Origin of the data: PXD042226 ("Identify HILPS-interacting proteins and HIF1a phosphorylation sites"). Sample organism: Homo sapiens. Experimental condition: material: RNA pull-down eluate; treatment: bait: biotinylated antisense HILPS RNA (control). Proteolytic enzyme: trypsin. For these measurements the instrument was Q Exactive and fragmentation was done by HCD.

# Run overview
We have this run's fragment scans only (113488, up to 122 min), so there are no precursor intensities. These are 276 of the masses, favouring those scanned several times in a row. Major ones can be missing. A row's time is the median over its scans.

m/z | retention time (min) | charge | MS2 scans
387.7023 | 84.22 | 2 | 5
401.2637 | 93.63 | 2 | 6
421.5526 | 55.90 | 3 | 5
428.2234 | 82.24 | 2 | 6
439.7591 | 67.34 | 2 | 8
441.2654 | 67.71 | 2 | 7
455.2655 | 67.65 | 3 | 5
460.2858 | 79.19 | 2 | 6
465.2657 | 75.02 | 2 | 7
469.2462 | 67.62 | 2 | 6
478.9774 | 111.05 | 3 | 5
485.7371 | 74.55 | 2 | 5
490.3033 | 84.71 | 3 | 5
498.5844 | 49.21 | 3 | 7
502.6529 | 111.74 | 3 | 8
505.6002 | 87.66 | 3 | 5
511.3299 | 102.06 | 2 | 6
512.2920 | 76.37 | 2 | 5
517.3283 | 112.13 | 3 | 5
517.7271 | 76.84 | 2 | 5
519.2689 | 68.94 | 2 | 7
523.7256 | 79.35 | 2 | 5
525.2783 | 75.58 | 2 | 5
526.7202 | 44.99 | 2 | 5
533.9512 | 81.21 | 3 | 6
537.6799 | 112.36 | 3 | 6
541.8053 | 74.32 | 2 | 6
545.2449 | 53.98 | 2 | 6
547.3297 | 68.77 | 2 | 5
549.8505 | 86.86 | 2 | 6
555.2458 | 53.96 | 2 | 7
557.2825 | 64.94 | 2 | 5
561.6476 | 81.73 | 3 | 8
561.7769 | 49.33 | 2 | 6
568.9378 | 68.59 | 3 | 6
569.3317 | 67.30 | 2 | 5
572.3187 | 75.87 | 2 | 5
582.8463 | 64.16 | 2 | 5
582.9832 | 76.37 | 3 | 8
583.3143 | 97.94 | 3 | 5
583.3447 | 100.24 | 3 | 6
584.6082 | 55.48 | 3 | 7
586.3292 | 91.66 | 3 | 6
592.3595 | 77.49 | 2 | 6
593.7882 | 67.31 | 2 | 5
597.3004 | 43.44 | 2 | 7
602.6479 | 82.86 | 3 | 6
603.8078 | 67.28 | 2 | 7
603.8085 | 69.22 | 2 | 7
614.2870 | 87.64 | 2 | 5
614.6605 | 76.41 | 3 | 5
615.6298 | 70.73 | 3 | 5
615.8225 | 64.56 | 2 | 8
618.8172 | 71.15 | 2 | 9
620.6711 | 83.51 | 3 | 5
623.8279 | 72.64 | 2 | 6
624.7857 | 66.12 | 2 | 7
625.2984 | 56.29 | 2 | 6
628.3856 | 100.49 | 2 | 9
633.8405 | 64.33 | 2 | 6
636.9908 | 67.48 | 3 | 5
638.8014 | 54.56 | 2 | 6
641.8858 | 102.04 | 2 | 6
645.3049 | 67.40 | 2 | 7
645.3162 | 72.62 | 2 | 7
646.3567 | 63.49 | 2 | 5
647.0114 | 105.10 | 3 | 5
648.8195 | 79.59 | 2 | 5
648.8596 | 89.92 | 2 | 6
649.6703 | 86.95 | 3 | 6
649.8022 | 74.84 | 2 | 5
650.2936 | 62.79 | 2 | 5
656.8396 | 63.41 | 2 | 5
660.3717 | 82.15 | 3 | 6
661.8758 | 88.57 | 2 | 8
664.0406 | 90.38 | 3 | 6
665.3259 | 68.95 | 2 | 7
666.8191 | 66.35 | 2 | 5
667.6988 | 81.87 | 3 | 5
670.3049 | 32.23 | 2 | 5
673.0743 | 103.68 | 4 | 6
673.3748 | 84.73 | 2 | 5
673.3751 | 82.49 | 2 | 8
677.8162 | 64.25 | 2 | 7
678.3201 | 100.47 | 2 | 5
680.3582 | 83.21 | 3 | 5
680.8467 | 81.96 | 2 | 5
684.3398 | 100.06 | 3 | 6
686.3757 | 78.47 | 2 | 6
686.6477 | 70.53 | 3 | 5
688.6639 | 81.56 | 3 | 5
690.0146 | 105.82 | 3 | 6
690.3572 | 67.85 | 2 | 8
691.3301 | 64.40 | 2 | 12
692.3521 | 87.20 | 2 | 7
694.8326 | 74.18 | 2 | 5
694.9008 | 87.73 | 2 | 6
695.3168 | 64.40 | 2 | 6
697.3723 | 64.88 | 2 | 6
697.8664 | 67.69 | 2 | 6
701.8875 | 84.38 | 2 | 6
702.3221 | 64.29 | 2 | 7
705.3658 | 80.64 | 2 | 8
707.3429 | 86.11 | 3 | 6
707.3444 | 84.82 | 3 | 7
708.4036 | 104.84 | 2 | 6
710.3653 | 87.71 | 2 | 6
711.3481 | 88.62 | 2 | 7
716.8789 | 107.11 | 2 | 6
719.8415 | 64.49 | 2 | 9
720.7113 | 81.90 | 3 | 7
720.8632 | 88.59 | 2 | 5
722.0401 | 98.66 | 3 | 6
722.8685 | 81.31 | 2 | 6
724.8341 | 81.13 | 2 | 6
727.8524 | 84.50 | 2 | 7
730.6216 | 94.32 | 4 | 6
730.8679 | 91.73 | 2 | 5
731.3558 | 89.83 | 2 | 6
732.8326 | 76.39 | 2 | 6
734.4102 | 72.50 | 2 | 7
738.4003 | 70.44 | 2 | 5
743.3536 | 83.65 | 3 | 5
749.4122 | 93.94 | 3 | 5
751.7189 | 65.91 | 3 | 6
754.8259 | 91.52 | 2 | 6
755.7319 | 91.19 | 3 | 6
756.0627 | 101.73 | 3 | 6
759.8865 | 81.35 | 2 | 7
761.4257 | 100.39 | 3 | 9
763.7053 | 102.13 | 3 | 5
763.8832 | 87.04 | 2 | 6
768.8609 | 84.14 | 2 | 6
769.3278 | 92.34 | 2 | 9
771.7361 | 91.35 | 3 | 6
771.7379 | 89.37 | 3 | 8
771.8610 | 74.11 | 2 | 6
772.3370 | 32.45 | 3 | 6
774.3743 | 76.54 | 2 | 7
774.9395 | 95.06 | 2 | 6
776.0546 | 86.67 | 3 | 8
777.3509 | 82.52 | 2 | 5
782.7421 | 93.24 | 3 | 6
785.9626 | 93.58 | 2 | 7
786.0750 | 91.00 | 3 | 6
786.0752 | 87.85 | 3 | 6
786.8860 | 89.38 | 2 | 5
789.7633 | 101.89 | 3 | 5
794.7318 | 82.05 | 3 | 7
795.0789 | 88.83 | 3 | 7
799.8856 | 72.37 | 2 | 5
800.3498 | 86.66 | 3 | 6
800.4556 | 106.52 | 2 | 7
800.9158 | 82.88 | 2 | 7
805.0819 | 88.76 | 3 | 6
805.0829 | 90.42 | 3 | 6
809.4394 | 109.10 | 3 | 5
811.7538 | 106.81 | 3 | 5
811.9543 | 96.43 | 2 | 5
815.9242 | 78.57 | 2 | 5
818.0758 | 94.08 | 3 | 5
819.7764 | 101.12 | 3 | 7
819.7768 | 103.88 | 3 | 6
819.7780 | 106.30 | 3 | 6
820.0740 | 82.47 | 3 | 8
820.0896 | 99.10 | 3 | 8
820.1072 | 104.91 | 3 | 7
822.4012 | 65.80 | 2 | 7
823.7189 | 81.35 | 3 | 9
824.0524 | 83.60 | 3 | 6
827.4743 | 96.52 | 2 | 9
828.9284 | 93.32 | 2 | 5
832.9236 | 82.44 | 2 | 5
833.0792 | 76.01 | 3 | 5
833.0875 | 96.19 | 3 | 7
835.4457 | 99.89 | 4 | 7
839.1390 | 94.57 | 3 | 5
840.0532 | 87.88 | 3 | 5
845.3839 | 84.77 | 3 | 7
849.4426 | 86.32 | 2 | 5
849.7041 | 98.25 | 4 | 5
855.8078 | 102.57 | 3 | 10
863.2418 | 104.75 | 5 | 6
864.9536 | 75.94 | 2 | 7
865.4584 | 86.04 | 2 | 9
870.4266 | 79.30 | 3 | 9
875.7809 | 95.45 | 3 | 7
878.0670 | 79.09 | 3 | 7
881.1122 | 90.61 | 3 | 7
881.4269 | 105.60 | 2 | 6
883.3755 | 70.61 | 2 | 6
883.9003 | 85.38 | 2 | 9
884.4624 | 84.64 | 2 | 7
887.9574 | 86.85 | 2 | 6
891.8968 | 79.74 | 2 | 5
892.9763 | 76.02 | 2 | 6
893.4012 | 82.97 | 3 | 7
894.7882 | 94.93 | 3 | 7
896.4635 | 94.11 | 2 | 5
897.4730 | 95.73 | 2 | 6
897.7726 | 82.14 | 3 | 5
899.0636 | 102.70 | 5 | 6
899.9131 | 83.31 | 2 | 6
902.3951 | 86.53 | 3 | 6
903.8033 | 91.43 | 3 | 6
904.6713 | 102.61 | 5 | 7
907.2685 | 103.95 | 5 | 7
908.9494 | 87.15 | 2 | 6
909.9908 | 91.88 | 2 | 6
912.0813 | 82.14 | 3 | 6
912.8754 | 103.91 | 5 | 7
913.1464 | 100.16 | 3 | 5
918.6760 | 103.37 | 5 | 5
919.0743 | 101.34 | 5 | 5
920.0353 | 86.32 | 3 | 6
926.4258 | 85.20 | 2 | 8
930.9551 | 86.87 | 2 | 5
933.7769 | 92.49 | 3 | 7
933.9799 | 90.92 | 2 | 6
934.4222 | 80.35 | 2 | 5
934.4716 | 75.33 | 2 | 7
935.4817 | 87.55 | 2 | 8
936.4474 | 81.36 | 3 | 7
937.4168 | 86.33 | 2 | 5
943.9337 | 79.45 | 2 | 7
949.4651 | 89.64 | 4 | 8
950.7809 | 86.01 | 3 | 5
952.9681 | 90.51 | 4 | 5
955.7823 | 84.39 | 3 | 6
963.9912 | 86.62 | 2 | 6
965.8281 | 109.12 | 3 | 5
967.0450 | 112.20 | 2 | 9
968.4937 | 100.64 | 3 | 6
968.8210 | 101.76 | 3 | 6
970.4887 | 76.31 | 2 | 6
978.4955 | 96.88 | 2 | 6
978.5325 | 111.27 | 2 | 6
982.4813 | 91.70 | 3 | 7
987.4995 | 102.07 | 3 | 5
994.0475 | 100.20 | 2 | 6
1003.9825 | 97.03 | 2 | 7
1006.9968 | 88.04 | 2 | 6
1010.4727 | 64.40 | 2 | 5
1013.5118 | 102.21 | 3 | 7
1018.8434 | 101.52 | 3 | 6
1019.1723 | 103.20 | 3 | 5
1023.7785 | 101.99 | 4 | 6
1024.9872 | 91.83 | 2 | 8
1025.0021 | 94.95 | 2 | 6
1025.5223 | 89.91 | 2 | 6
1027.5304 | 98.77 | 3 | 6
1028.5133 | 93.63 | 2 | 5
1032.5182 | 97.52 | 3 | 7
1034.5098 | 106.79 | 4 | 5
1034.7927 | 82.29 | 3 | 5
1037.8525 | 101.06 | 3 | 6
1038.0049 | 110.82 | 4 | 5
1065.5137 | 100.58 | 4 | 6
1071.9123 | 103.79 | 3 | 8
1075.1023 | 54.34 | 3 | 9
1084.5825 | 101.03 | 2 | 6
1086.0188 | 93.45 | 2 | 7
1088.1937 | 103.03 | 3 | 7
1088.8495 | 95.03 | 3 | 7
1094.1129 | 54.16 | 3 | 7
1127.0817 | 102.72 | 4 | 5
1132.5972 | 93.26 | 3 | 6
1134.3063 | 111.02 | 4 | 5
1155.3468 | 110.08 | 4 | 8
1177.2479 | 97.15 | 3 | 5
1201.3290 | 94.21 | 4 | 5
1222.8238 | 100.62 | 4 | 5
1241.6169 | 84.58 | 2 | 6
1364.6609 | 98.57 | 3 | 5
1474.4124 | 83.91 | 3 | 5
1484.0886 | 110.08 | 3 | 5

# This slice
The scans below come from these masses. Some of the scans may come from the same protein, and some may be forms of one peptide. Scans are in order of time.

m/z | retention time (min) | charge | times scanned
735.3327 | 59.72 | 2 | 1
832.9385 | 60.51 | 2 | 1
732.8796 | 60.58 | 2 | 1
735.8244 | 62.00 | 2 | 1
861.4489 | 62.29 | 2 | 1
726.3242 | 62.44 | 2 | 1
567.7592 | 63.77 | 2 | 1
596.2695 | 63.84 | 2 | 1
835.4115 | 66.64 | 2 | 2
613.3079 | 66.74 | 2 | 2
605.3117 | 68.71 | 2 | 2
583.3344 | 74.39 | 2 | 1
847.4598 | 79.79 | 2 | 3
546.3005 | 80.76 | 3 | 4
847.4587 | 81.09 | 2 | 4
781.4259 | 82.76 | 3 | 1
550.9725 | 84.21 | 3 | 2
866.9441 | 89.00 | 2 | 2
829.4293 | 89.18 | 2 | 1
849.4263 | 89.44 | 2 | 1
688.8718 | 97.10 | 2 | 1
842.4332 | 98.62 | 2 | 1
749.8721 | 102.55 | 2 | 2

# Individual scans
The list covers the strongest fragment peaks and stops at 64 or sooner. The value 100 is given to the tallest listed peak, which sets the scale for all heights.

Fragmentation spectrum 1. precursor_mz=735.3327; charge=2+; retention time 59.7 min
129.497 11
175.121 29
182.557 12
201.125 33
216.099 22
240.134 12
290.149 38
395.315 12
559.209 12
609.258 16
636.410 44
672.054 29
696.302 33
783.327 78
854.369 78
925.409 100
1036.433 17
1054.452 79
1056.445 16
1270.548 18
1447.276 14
Fragment ions: 175.12 y1, 201.13 b2, 216.10 int SQ, 290.15 y2, 609.26 y5, 696.30 y6, 783.33 y7, 854.37 y8, 925.41 y9, 1036.43 y10-18, 1054.45 y10
Putative peptide: LSSQEAASSFGDDR
Match confidence: 0.99
Source protein: Propionyl-CoA carboxylase alpha chain, mitochondrial (PCCA, P05165)

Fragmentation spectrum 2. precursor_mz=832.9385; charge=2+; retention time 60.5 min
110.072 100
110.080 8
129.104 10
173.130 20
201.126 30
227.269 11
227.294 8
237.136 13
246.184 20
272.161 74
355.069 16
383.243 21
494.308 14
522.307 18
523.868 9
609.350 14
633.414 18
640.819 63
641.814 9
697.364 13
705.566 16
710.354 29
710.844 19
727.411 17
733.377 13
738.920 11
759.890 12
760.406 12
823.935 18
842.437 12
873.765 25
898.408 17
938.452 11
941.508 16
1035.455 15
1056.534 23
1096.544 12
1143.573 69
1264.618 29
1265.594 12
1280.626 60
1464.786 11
Fragment ions: 110.07 imm(H), 129.10 y1-18, 173.13 a2, 201.13 b2, 237.14 int VH, 246.18 y2, 272.16 b3, 383.24 y3, 494.31 a5, 522.31 b5, 609.35 b6, 640.82 y12^2+, 641.81 b13^2+, 697.36 y13^2+, 710.35 b14^2+, 727.41 y7, 759.89 b15^2+, 823.94 p-18^2+, 842.44 y8, 938.45 b9, 941.51 y9, 1056.53 y10, 1096.54 b11, 1143.57 y11, 1264.62 b13-18, 1280.63 y12
Putative peptide: TVAIHSDVDASSVHVK
Match confidence: 0.99
Source protein: Propionyl-CoA carboxylase alpha chain, mitochondrial (PCCA, P05165)

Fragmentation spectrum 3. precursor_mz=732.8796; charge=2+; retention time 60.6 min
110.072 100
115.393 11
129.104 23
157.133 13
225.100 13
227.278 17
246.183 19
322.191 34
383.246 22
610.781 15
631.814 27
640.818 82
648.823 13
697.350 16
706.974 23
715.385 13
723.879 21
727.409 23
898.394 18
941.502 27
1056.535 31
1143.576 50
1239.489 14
Relative to scan 2, the neutral mass is about 200.12 Da lighter. Shared peaks include that scan's y2, y3, y7, y9, y10, y11, y12^2+ and y13^2+. Shifted by that mass: scan 2's b5 to 322.19 (b3 here).
Fragment ions: 110.07 imm(H), 129.10 y1-18, 157.13 a2, 225.10 int HS, 246.18 y2, 322.19 b3, 383.25 y3, 631.81 y12-18^2+, 640.82 y12^2+, 697.35 y13^2+, 723.88 p-18^2+, 727.41 y7, 941.50 y9, 1056.54 y10, 1143.58 y11
Putative peptide: AIHSDVDASSVHVK
Match confidence: 0.99
Source protein: Propionyl-CoA carboxylase alpha chain, mitochondrial (PCCA, P05165)

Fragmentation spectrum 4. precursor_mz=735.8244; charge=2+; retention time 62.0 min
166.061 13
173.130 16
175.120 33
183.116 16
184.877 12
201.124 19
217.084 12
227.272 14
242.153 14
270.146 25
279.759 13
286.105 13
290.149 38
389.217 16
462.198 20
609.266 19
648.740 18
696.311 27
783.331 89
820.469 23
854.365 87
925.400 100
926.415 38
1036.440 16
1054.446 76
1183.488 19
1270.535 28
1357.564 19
Relative to scan 1, this peptide measures about 0.98 Da heavier. Recurring here: scan 1's y1, y2, y5, y6, y7, y8, y9 and y10.
Fragment ions: 173.13 a2, 175.12 y1, 183.12 b2-18, 201.12 b2, 217.08 int SQ[Deamidated], 270.15 b3-18, 290.15 y2, 462.20 y4, 609.27 y5, 696.31 y6, 783.33 y7, 854.37 y8, 925.40 y9, 1036.44 y10-18, 1054.45 y10, 1183.49 y11, 1270.54 y12, 1357.56 y13
Putative peptide: LSSQ[Deamidated]EAASSFGDDR
Match confidence: 0.99
Source protein: Propionyl-CoA carboxylase alpha chain, mitochondrial (PCCA, P05165)

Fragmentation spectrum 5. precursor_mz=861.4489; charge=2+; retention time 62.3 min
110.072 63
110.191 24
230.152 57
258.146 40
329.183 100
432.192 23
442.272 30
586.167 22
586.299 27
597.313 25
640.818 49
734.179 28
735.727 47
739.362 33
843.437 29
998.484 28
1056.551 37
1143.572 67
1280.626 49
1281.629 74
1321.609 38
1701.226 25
Fragment ions: 110.07 imm(H), 230.15 a2, 258.15 b2, 329.18 b3, 442.27 b4, 640.82 y12^2+, 1056.55 y10, 1143.57 y11, 1280.63 y12, 1281.63 y12 iso1
Putative peptide: [Carbamidomethyl]-TVAIHSDVDASSVHVK
Match confidence: 0.35
Other possibilities: something else 0.65
Source protein: Propionyl-CoA carboxylase alpha chain, mitochondrial (PCCA, P05165), if the peptide is right

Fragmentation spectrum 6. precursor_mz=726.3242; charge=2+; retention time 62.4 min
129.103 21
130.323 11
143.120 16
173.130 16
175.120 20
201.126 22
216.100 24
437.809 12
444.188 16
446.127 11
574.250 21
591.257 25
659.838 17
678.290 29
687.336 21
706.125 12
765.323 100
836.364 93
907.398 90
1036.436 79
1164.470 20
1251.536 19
Fragment ions: 173.13 a2, 175.12 y1, 201.13 b2, 216.10 int SQ, 444.19 y4, 591.26 y5, 678.29 y6, 687.34 b7, 765.32 y7, 836.36 y8, 907.40 y9, 1036.44 y10, 1251.54 y12
Putative peptide: LSSQEAASSFGD[Dehydrated]DR
Match confidence: 0.45
Other possibilities: LSSQEAASSFGDD[Dehydrated]R 0.45
The site of the modification is ambiguous.
Source protein: Propionyl-CoA carboxylase alpha chain, mitochondrial (PCCA, P05165)

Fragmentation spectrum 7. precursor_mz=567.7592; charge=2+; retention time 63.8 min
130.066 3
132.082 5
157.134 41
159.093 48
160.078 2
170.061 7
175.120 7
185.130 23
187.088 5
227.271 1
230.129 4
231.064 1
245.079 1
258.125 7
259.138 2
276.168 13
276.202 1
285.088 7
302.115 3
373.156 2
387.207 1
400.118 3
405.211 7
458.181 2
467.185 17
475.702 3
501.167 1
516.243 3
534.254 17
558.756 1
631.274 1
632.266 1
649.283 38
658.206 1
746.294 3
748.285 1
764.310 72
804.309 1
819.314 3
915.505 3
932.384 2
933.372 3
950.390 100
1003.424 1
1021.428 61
Fragment ions: 157.13 a2, 159.09 imm(W), 175.12 y1, 185.13 b2, 230.13 int AW-28, 231.06 int DD, 245.08 int DE, 258.13 int AW, 259.14 y2-17, 276.17 y2, 302.12 int WD, 405.21 y3, 467.19 y7-17^2+, 475.70 y7^2+, 516.24 y4-18, 534.25 y4, 558.76 p-18^2+, 631.27 y5-18, 649.28 y5, 746.29 y6-18, 764.31 y6, 932.38 y7-18, 933.37 y7-17, 950.39 y7, 1003.42 y8-18, 1021.43 y8
Putative peptide: IAWDDEETR
Match confidence: 0.99
Source protein: Propionyl-CoA carboxylase alpha chain, mitochondrial (PCCA, P05165)

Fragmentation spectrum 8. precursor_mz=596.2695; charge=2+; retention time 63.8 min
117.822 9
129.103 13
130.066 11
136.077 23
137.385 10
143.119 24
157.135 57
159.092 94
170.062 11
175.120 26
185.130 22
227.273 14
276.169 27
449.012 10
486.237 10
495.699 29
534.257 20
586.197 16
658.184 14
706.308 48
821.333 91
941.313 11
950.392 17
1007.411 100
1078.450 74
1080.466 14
Compared with scan 7, the neutral mass is about 57.02 Da heavier. Recurring here: scan 7's b2, y1, y2 and y4. Moved by the same mass: that scan's y5 to 706.31, y6 to 821.33, y7 to 1007.41, y8 to 1078.45.
Fragment ions: 157.14 a2, 159.09 imm(W), 175.12 y1, 185.13 b2, 276.17 y2, 486.24 b4, 495.70 y7-17^2+, 534.26 y4, 706.31 y5, 821.33 y6, 1007.41 y7, 1078.45 y8
Putative peptide: IAWDD[Carbamidomethyl]EETR
Match confidence: 0.70
Other possibilities: something else 0.30
Source protein: Propionyl-CoA carboxylase alpha chain, mitochondrial (PCCA, P05165), if the peptide is right

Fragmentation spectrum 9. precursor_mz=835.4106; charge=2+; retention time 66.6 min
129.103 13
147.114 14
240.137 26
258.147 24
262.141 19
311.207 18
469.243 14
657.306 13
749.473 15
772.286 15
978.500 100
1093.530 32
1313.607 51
Fragment ions: 129.10 y1-18, 147.11 y1, 240.14 b3-18, 258.15 b3, 262.14 y2, 469.24 int PNEK, 657.31 y11^2+, 978.50 y8, 1093.53 y9, 1313.61 y11
Putative peptide: LGSVGYDPNEKTFDK
Match confidence: 0.90
Source protein: Propionyl-CoA carboxylase alpha chain, mitochondrial (PCCA, P05165)

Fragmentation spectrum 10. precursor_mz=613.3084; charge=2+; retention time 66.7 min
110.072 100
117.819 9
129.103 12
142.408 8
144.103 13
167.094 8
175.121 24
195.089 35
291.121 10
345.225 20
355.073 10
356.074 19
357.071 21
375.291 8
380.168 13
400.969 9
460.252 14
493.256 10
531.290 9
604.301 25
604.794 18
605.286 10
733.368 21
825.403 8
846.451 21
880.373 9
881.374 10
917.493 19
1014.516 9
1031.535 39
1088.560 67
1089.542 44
Fragment ions: 110.07 imm(H), 167.09 a2, 175.12 y1, 195.09 b2, 291.12 b3-18, 380.17 b4, 493.26 b5, 531.29 y4, 604.30 p-18^2+, 604.79 p-17^2+, 733.37 y5, 846.45 y6, 917.49 y7, 1014.52 y8-17, 1031.54 y8, 1088.56 y9
Putative peptide: HGNALW[Oxidation]LNER
Match confidence: 0.90
Source protein: Propionyl-CoA carboxylase alpha chain, mitochondrial (PCCA, P05165)

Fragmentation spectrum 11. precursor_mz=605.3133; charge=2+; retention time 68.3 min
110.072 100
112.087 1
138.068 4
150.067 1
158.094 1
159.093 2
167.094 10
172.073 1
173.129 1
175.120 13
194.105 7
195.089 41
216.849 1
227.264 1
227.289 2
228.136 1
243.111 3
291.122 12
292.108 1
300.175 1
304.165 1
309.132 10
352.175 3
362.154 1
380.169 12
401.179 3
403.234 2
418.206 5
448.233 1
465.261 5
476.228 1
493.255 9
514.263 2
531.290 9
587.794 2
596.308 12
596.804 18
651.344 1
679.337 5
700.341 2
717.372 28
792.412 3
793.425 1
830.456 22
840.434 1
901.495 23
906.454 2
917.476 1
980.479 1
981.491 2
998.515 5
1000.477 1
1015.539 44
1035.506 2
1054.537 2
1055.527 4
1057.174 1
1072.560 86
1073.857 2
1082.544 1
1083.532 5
Relative to scan 10, this peptide measures about 15.99 Da lighter. Recurring here: scan 10's b2, b4, b5, y1 and y4. Shifted by that mass: scan 10's y5 to 717.37, y6 to 830.46, y7 to 901.50, y8 to 1015.54, y9 to 1072.56.
Fragment ions: 110.07 imm(H), 112.09 imm(R-17), 158.09 y1-17, 159.09 imm(W), 167.09 a2, 172.07 int GN, 175.12 y1, 195.09 b2, 228.14 int LN, 243.11 int GNA, 291.12 b3-18, 292.11 b3-17, 300.18 int LW, 304.17 y2, 309.13 b3, 352.18 a4, 380.17 b4, 401.18 y3-17, 418.21 y3, 465.26 a5, 476.23 b5-17, 493.26 b5, 514.26 y4-17, 531.29 y4, 596.31 p-18^2+, 596.80 p-17^2+, 651.34 a6, 679.34 b6, 700.34 y5-17, 717.37 y5, 792.41 b7, 830.46 y6, 901.50 y7, 998.52 y8-17, 1015.54 y8, 1035.51 b9, 1055.53 y9-17, 1072.56 y9
Putative peptide: HGNALWLNER
Match confidence: 0.99
Source protein: Propionyl-CoA carboxylase alpha chain, mitochondrial (PCCA, P05165)

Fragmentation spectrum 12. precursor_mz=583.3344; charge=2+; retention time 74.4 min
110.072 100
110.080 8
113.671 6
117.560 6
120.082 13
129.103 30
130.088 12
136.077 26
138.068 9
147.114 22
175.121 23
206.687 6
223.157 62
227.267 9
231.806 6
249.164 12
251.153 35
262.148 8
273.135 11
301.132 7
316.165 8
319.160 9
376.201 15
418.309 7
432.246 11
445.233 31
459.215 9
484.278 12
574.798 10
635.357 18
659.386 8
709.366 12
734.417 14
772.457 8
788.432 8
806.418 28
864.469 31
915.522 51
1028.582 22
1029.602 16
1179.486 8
Fragment ions: 110.07 imm(H), 129.10 y1-18, 130.09 y1-17, 147.11 y1, 223.16 a2, 251.15 b2, 319.16 y3, 376.20 b3-18, 432.25 y4, 484.28 int E[Methyl]IQV, 635.36 b5, 734.42 b6, 772.46 y7, 915.52 y8, 1028.58 y9
Putative peptide: HIE[Methyl]IQVLGDK
Match confidence: 0.90
Source protein: Propionyl-CoA carboxylase alpha chain, mitochondrial (PCCA, P05165)

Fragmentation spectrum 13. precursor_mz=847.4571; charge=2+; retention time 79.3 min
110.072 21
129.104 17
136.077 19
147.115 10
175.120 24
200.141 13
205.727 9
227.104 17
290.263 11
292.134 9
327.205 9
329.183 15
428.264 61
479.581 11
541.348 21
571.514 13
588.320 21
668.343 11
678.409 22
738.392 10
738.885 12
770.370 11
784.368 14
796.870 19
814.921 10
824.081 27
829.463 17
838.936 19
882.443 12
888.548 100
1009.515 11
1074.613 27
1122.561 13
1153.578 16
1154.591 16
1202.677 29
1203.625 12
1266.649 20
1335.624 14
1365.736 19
Fragment ions: 110.07 imm(H), 136.08 imm(Y), 175.12 y1, 292.13 int QY, 329.18 b3, 428.26 y4, 541.35 y5, 678.41 y6, 738.39 y12-18^2+, 738.89 y12-17^2+, 888.55 y8, 1074.61 y9, 1153.58 b9, 1154.59 b9 iso1, 1202.68 y10, 1266.65 b10, 1365.74 y11
Putative peptide: LSQYQE[Carbamidomethyl]PLHLPGVR
Match confidence: 0.90
Source protein: Propionyl-CoA carboxylase alpha chain, mitochondrial (PCCA, P05165)

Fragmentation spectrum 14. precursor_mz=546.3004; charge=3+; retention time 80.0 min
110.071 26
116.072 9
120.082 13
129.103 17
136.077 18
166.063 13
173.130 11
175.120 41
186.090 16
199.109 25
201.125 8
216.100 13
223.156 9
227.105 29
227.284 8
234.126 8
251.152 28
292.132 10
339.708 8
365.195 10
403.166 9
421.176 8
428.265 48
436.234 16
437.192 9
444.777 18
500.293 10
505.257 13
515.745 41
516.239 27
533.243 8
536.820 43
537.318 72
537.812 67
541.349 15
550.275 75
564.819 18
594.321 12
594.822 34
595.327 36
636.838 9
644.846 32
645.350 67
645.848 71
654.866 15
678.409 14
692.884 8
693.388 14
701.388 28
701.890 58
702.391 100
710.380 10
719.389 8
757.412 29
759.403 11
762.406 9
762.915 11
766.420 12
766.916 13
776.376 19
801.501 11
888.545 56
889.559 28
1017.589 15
Compared with scan 13, the neutral mass is about 57.02 Da lighter. Recurring here: scan 13's y1, y4, y5, y6 and y8. Shifted by that mass: scan 13's y9 to 1017.59.
Fragment ions: 110.07 imm(H), 136.08 imm(Y), 173.13 a2, 175.12 y1, 201.13 b2, 339.71 y6^2+, 403.17 int YQE-18, 421.18 int YQE, 428.27 y4, 444.78 y8^2+, 500.29 y9-18^2+, 541.35 y5, 564.82 y10-17^2+, 644.85 b11-18^2+, 654.87 y11^2+, 678.41 y6, 710.38 y12-17^2+, 762.41 y13^2+, 888.55 y8, 1017.59 y9
Putative peptide: LSQYQEPLHLPGVR
Match confidence: 0.99
Source protein: Propionyl-CoA carboxylase alpha chain, mitochondrial (PCCA, P05165)
Likely also present: IHNANPELTDGQIQAMLRR (4+), giving 251.15 b2, 365.20 b3, 436.23 b4, 550.28 b5, 776.38 b7

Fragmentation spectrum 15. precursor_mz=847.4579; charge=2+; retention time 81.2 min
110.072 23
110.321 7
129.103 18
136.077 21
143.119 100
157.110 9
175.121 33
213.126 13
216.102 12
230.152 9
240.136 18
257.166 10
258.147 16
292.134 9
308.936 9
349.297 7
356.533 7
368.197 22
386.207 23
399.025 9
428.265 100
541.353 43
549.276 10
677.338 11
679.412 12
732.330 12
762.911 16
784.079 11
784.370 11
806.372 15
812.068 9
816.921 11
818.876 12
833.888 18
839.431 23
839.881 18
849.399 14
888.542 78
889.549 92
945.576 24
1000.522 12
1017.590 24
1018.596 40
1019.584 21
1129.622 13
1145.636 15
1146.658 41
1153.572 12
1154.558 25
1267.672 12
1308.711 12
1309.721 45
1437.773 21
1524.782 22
The same precursor as scan 13, but 2 min later. A modification may sit on another residue here, which would move the fragments between the two sites. The peaks in common include that scan's b9, y1, y4, y5 and y8.
Fragment ions: 110.07 imm(H), 136.08 imm(Y), 143.12 a1, 157.11 y1-18, 175.12 y1, 216.10 int SQ, 230.15 a2, 240.14 b2-18, 257.17 y2-17, 258.15 b2, 292.13 int QY, 368.20 b3-18, 386.21 b3, 428.27 y4, 541.35 y5, 549.28 b4, 677.34 b5, 806.37 b6, 888.54 y8, 1017.59 y9, 1145.64 y10, 1153.57 b9, 1308.71 y11
Putative peptide: [Carbamidomethyl]-LSQYQEPLHLPGVR
Match confidence: 0.65
Other possibilities: something else 0.35
Source protein: Propionyl-CoA carboxylase alpha chain, mitochondrial (PCCA, P05165), if the peptide is right

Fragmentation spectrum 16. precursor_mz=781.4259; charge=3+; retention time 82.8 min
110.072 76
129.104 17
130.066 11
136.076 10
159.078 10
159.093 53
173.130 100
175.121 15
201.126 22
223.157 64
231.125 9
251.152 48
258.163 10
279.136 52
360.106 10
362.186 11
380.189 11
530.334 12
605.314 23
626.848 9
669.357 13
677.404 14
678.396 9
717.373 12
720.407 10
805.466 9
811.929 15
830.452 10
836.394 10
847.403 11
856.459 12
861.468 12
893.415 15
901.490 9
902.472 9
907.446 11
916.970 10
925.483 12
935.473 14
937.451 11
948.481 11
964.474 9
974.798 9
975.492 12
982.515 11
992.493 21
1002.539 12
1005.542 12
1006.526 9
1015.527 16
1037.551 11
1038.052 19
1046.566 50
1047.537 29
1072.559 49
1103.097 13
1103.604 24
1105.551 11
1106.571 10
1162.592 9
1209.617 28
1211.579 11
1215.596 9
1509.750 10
Against scan 11, this peptide measures about 1132.64 Da heavier. Recurring here: that scan's y1, y5, y6, y7, y8 and y9.
Fragment ions: 110.07 imm(H), 159.09 imm(W), 175.12 y1, 223.16 a2, 251.15 b2, 362.19 b3-18, 380.19 b3, 605.31 y10^2+, 626.85 b11-18^2+, 669.36 y11^2+, 717.37 y5, 720.41 b6, 811.93 y14^2+, 830.45 y6, 861.47 y15^2+, 901.49 y7, 916.97 y16-17^2+, 925.48 y16^2+, 1005.54 b9, 1015.53 y8, 1037.55 y18-18^2+, 1038.05 y18-17^2+, 1046.57 y18^2+, 1072.56 y9, 1103.10 y19^2+, 1103.60 y19^2+ iso1, 1209.62 y10, 1509.75 y13
Putative peptide: HIEIQVLGDKHGNALWLNER
Match confidence: 0.90
Source protein: Propionyl-CoA carboxylase alpha chain, mitochondrial (PCCA, P05165)

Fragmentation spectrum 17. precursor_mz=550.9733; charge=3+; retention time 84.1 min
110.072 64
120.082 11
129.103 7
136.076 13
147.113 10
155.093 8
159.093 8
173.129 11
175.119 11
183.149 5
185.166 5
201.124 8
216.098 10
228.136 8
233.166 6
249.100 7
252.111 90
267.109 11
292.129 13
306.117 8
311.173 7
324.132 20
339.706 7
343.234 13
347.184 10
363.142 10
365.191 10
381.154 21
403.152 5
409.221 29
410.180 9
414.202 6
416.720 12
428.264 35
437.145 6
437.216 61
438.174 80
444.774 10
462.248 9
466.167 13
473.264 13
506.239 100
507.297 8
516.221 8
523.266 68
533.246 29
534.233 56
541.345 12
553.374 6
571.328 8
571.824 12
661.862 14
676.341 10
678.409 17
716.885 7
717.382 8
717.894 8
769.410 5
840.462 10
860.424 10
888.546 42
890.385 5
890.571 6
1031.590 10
Against scan 14, this peptide measures about 14.02 Da heavier. The peaks in common include that scan's b2, y1, y4, y5, y6, y6^2+, y8 and y8^2+. Moved by the same mass, divided by the ion's charge: scan 14's y9 to 1031.59, y11^2+ to 661.86, y13^2+ to 769.41.
Fragment ions: 110.07 imm(H), 136.08 imm(Y), 173.13 a2, 175.12 y1, 201.12 b2, 311.17 b3-18, 339.71 y6^2+, 428.26 y4, 444.77 y8^2+, 507.30 y9-18^2+, 541.35 y5, 571.33 y10-18^2+, 571.82 y10-17^2+, 661.86 y11^2+, 678.41 y6, 716.89 y12-18^2+, 717.38 y12-17^2+, 769.41 y13^2+, 860.42 b7, 888.55 y8, 1031.59 y9
Putative peptide: LSQYQE[Methyl]PLHLPGVR
Match confidence: 0.90
Source protein: Propionyl-CoA carboxylase alpha chain, mitochondrial (PCCA, P05165)

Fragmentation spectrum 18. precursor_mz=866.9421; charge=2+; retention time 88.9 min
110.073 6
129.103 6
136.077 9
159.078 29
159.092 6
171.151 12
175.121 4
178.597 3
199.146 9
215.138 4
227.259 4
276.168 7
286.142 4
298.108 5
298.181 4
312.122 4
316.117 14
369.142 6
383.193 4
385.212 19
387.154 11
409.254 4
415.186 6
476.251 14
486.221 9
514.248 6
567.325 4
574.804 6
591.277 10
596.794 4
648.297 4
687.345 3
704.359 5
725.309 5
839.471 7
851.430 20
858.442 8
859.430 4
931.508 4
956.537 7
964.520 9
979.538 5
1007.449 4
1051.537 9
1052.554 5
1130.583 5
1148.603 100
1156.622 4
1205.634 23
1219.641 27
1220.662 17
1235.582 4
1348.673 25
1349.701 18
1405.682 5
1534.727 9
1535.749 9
Fragment ions: 171.15 a2, 175.12 y1, 199.15 b2, 276.17 y2, 286.14 int VE[Carbamidomethyl], 316.12 int E[Carbamidomethyl]E, 369.14 int E[Carbamidomethyl]EA-18, 385.21 b3, 387.15 int E[Carbamidomethyl]EA, 415.19 int VE[Carbamidomethyl]E, 476.25 y4, 486.22 int VE[Carbamidomethyl]EA, 514.25 b4, 574.80 y10^2+, 591.28 y5, 687.35 y6-17, 704.36 y6, 851.43 y7, 858.44 p-17^2+, 964.52 y8, 1051.54 y9, 1130.58 y10-18, 1148.60 y10, 1219.64 y11, 1348.67 y12, 1534.73 y13
Putative peptide: VVE[Carbamidomethyl]EAPSIFLDAETR
Match confidence: 0.70
Other possibilities: something else 0.30
Source protein: Propionyl-CoA carboxylase alpha chain, mitochondrial (PCCA, P05165), if the peptide is right

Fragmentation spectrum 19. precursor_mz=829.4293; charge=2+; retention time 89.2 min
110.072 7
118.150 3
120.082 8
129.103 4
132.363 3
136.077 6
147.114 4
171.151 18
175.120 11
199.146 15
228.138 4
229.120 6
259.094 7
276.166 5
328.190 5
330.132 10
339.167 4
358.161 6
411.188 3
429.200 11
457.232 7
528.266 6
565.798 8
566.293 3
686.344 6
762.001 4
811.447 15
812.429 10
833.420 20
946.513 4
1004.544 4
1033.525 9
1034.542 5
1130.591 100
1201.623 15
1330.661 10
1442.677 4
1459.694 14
Fragment ions: 120.08 imm(F), 171.15 a2, 175.12 y1, 199.15 b2, 229.12 int VE, 259.09 int EE, 276.17 y2, 328.19 b3, 330.13 int EEA, 358.16 int VEE, 411.19 int LD[Dehydrated]AE, 429.20 int VEEA, 457.23 b4, 528.27 b5, 565.80 y10^2+, 686.34 y6, 833.42 y7, 946.51 y8, 1033.53 y9, 1130.59 y10, 1201.62 y11, 1330.66 y12, 1442.68 y13-17, 1459.69 y13
Putative peptide: VVEEAPSIFLD[Dehydrated]AETR
Match confidence: 0.70
Other possibilities: VVEEAPSIFLDAE[Dehydrated]TR 0.15; something else 0.15
The site of the modification is ambiguous.
Source protein: Propionyl-CoA carboxylase alpha chain, mitochondrial (PCCA, P05165)

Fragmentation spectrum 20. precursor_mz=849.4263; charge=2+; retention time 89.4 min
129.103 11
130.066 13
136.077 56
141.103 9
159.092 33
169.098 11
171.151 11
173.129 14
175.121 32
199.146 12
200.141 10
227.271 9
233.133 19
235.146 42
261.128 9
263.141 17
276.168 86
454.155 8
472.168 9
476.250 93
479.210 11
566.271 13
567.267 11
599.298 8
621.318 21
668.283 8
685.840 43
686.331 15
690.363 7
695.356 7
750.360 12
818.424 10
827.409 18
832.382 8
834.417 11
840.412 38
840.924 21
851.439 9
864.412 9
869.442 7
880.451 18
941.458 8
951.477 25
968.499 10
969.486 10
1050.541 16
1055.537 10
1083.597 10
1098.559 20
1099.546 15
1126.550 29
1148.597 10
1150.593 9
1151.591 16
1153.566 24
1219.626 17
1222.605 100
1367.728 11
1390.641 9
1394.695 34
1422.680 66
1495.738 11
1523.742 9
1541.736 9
Fragment ions: 141.10 int AP-28, 169.10 int AP, 171.15 a2, 175.12 y1, 199.15 b2, 276.17 y2, 476.25 y4, 479.21 b4, 750.36 y13^2+, 834.42 y7-17, 840.41 p-18^2+, 840.92 p-17^2+, 851.44 y7, 1148.60 y10, 1219.63 y11, 1222.61 b11, 1394.70 a13, 1422.68 b13, 1495.74 a14, 1523.74 b14
Putative peptide: VVEEAPSIFLDAETR, carrying a sodium ion in place of a proton (+21.982 Da) at an undetermined site
Match confidence: 0.90
Source protein: Propionyl-CoA carboxylase alpha chain, mitochondrial (PCCA, P05165)

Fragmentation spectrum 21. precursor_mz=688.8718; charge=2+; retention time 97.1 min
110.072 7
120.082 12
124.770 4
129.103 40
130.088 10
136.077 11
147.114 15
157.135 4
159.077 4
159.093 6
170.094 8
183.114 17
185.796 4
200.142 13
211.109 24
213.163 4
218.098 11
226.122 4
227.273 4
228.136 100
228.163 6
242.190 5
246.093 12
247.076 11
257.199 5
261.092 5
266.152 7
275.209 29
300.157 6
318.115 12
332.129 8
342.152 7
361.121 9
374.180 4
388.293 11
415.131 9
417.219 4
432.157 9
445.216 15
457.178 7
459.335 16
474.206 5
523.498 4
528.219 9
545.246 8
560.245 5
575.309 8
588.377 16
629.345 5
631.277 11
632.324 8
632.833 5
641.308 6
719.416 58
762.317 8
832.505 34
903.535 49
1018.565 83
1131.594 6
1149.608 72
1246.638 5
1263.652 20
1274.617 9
Fragment ions: 129.10 y1-18, 130.09 y1-17, 147.11 y1, 200.14 a2, 211.11 b2-17, 218.10 int NM-28, 228.14 b2, 242.19 int IK, 246.09 int NM, 247.08 int MD, 257.20 y2-18, 261.09 int ME, 275.21 y2, 300.16 int DAI, 318.12 int MDA, 332.13 int MEA, 342.15 b3-17, 361.12 int NMD, 374.18 int IME, 388.29 y3, 432.16 int NMDA, 445.22 int AIME, 457.18 b4-17, 459.34 y4, 474.21 b4, 528.22 b5-17, 545.25 b5, 575.31 y10^2+, 588.38 y5, 632.32 y11^2+, 641.31 b6-17, 719.42 y6, 832.51 y7, 903.54 y8, 1018.57 y9, 1131.59 y10-18, 1149.61 y10, 1246.64 y11-17, 1263.65 y11
Putative peptide: LNMDAIMEAIKK
Match confidence: 0.99
Source protein: Propionyl-CoA carboxylase alpha chain, mitochondrial (PCCA, P05165)

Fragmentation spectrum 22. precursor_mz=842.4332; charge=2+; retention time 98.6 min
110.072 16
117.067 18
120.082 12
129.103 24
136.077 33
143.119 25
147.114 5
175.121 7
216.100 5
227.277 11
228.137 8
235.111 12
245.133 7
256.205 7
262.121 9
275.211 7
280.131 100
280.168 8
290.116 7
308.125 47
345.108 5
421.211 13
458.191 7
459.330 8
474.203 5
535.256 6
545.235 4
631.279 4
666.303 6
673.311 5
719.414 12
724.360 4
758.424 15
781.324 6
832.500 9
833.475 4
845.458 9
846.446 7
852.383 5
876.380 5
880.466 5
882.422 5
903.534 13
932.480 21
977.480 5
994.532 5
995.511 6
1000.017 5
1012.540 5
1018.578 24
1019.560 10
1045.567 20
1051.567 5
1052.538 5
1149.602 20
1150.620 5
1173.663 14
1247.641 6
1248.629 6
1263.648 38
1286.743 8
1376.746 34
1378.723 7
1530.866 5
Compared with scan 21, the neutral mass is about 307.12 Da heavier. The peaks in common include that scan's y2, y4, y6, y7, y8, y9, y10 and y11. Shifted by that mass: scan 21's b2 to 535.26 (b4 here), b4 to 781.32 (b6 here).
Fragment ions: 117.07 a1, 129.10 y1-18, 136.08 imm(Y), 147.11 y1, 228.14 int LN, 245.13 int IM, 275.21 y2, 280.13 a2, 290.12 b2-18, 308.13 b2, 421.21 b3, 459.33 y4, 474.20 int LNMD, 535.26 b4, 666.30 b5, 719.41 y6, 781.32 b6, 832.50 y7, 903.53 y8, 1018.58 y9, 1149.60 y10, 1263.65 y11, 1376.75 y12
Putative peptide: [Carbamidomethyl]-SYLNMDAIMEAIKK
Match confidence: 0.70
Other possibilities: something else 0.30
Source protein: Propionyl-CoA carboxylase alpha chain, mitochondrial (PCCA, P05165), if the peptide is right

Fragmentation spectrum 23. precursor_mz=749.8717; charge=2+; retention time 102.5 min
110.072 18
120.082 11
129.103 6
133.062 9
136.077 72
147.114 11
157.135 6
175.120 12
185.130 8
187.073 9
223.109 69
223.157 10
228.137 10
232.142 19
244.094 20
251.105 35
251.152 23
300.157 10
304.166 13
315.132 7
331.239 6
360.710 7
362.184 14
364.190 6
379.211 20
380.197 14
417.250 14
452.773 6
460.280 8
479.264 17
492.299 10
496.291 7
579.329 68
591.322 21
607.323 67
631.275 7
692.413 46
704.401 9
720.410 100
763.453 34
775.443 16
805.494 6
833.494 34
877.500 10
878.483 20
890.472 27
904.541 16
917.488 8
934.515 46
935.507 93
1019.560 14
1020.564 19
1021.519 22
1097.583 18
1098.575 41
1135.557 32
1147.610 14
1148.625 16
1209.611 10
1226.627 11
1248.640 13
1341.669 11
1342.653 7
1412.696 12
Fragment ions: 129.10 y1-18, 136.08 imm(Y), 147.11 y1, 223.11 a2, 251.11 b2, 300.16 int DAI, 331.24 y3, 364.19 b3, 460.28 y4, 591.32 y5, 704.40 y6, 775.44 y7, 890.47 y8, 1021.52 y9, 1135.56 y10, 1248.64 y11
Putative peptide: SYLNMDAIMEAIK
Match confidence: 0.99
Source protein: Propionyl-CoA carboxylase alpha chain, mitochondrial (PCCA, P05165)

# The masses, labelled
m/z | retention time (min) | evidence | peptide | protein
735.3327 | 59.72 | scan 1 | LSSQEAASSFGDDR | PCCA
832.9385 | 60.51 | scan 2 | TVAIHSDVDASSVHVK | PCCA
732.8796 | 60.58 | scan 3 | AIHSDVDASSVHVK | PCCA
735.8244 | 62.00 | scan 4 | LSSQ[Deamidated]EAASSFGDDR | PCCA
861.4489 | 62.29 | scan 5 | [Carbamidomethyl]-TVAIHSDVDASSVHVK (only a guess) | PCCA, if the peptide is right
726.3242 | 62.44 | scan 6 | LSSQEAASSFGD[Dehydrated]DR (site uncertain) | PCCA
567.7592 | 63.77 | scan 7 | IAWDDEETR | PCCA
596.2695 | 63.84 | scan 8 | IAWDD[Carbamidomethyl]EETR (uncertain) | PCCA, if the peptide is right
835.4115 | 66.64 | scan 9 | LGSVGYDPNEKTFDK | PCCA
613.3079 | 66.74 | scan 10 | HGNALW[Oxidation]LNER | PCCA
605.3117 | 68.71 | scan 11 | HGNALWLNER | PCCA
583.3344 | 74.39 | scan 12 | HIE[Methyl]IQVLGDK | PCCA
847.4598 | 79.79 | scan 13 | LSQYQE[Carbamidomethyl]PLHLPGVR | PCCA
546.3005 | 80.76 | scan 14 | LSQYQEPLHLPGVR | PCCA
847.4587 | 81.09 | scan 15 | [Carbamidomethyl]-LSQYQEPLHLPGVR (uncertain) | PCCA, if the peptide is right
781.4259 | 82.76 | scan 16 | HIEIQVLGDKHGNALWLNER | PCCA
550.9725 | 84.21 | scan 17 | LSQYQE[Methyl]PLHLPGVR | PCCA
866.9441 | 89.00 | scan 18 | VVE[Carbamidomethyl]EAPSIFLDAETR (uncertain) | PCCA, if the peptide is right
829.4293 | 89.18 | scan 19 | VVEEAPSIFLD[Dehydrated]AETR (site uncertain) | PCCA
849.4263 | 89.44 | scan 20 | VVEEAPSIFLDAETR with a sodium ion in place of a proton (+21.982 Da); the site is not settled | PCCA
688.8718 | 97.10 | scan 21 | LNMDAIMEAIKK | PCCA
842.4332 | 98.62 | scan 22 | [Carbamidomethyl]-SYLNMDAIMEAIKK (uncertain) | PCCA, if the peptide is right
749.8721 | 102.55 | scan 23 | SYLNMDAIMEAIK | PCCA

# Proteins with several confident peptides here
- Scans 1, 2, 3, 4, 6, 7, 9, 10, 11, 12, 13, 14, 16, 17, 19, 20, 21 and 23: 12 peptides of Propionyl-CoA carboxylase alpha chain, mitochondrial (PCCA, P05165). These scans cover residues 51-65, 89-104, 120-133, 231-239, 244-257, 269-288, 299-313 and 417-430 of its 728 residues. Scans 5, 8, 15, 18 and 22 may belong here too.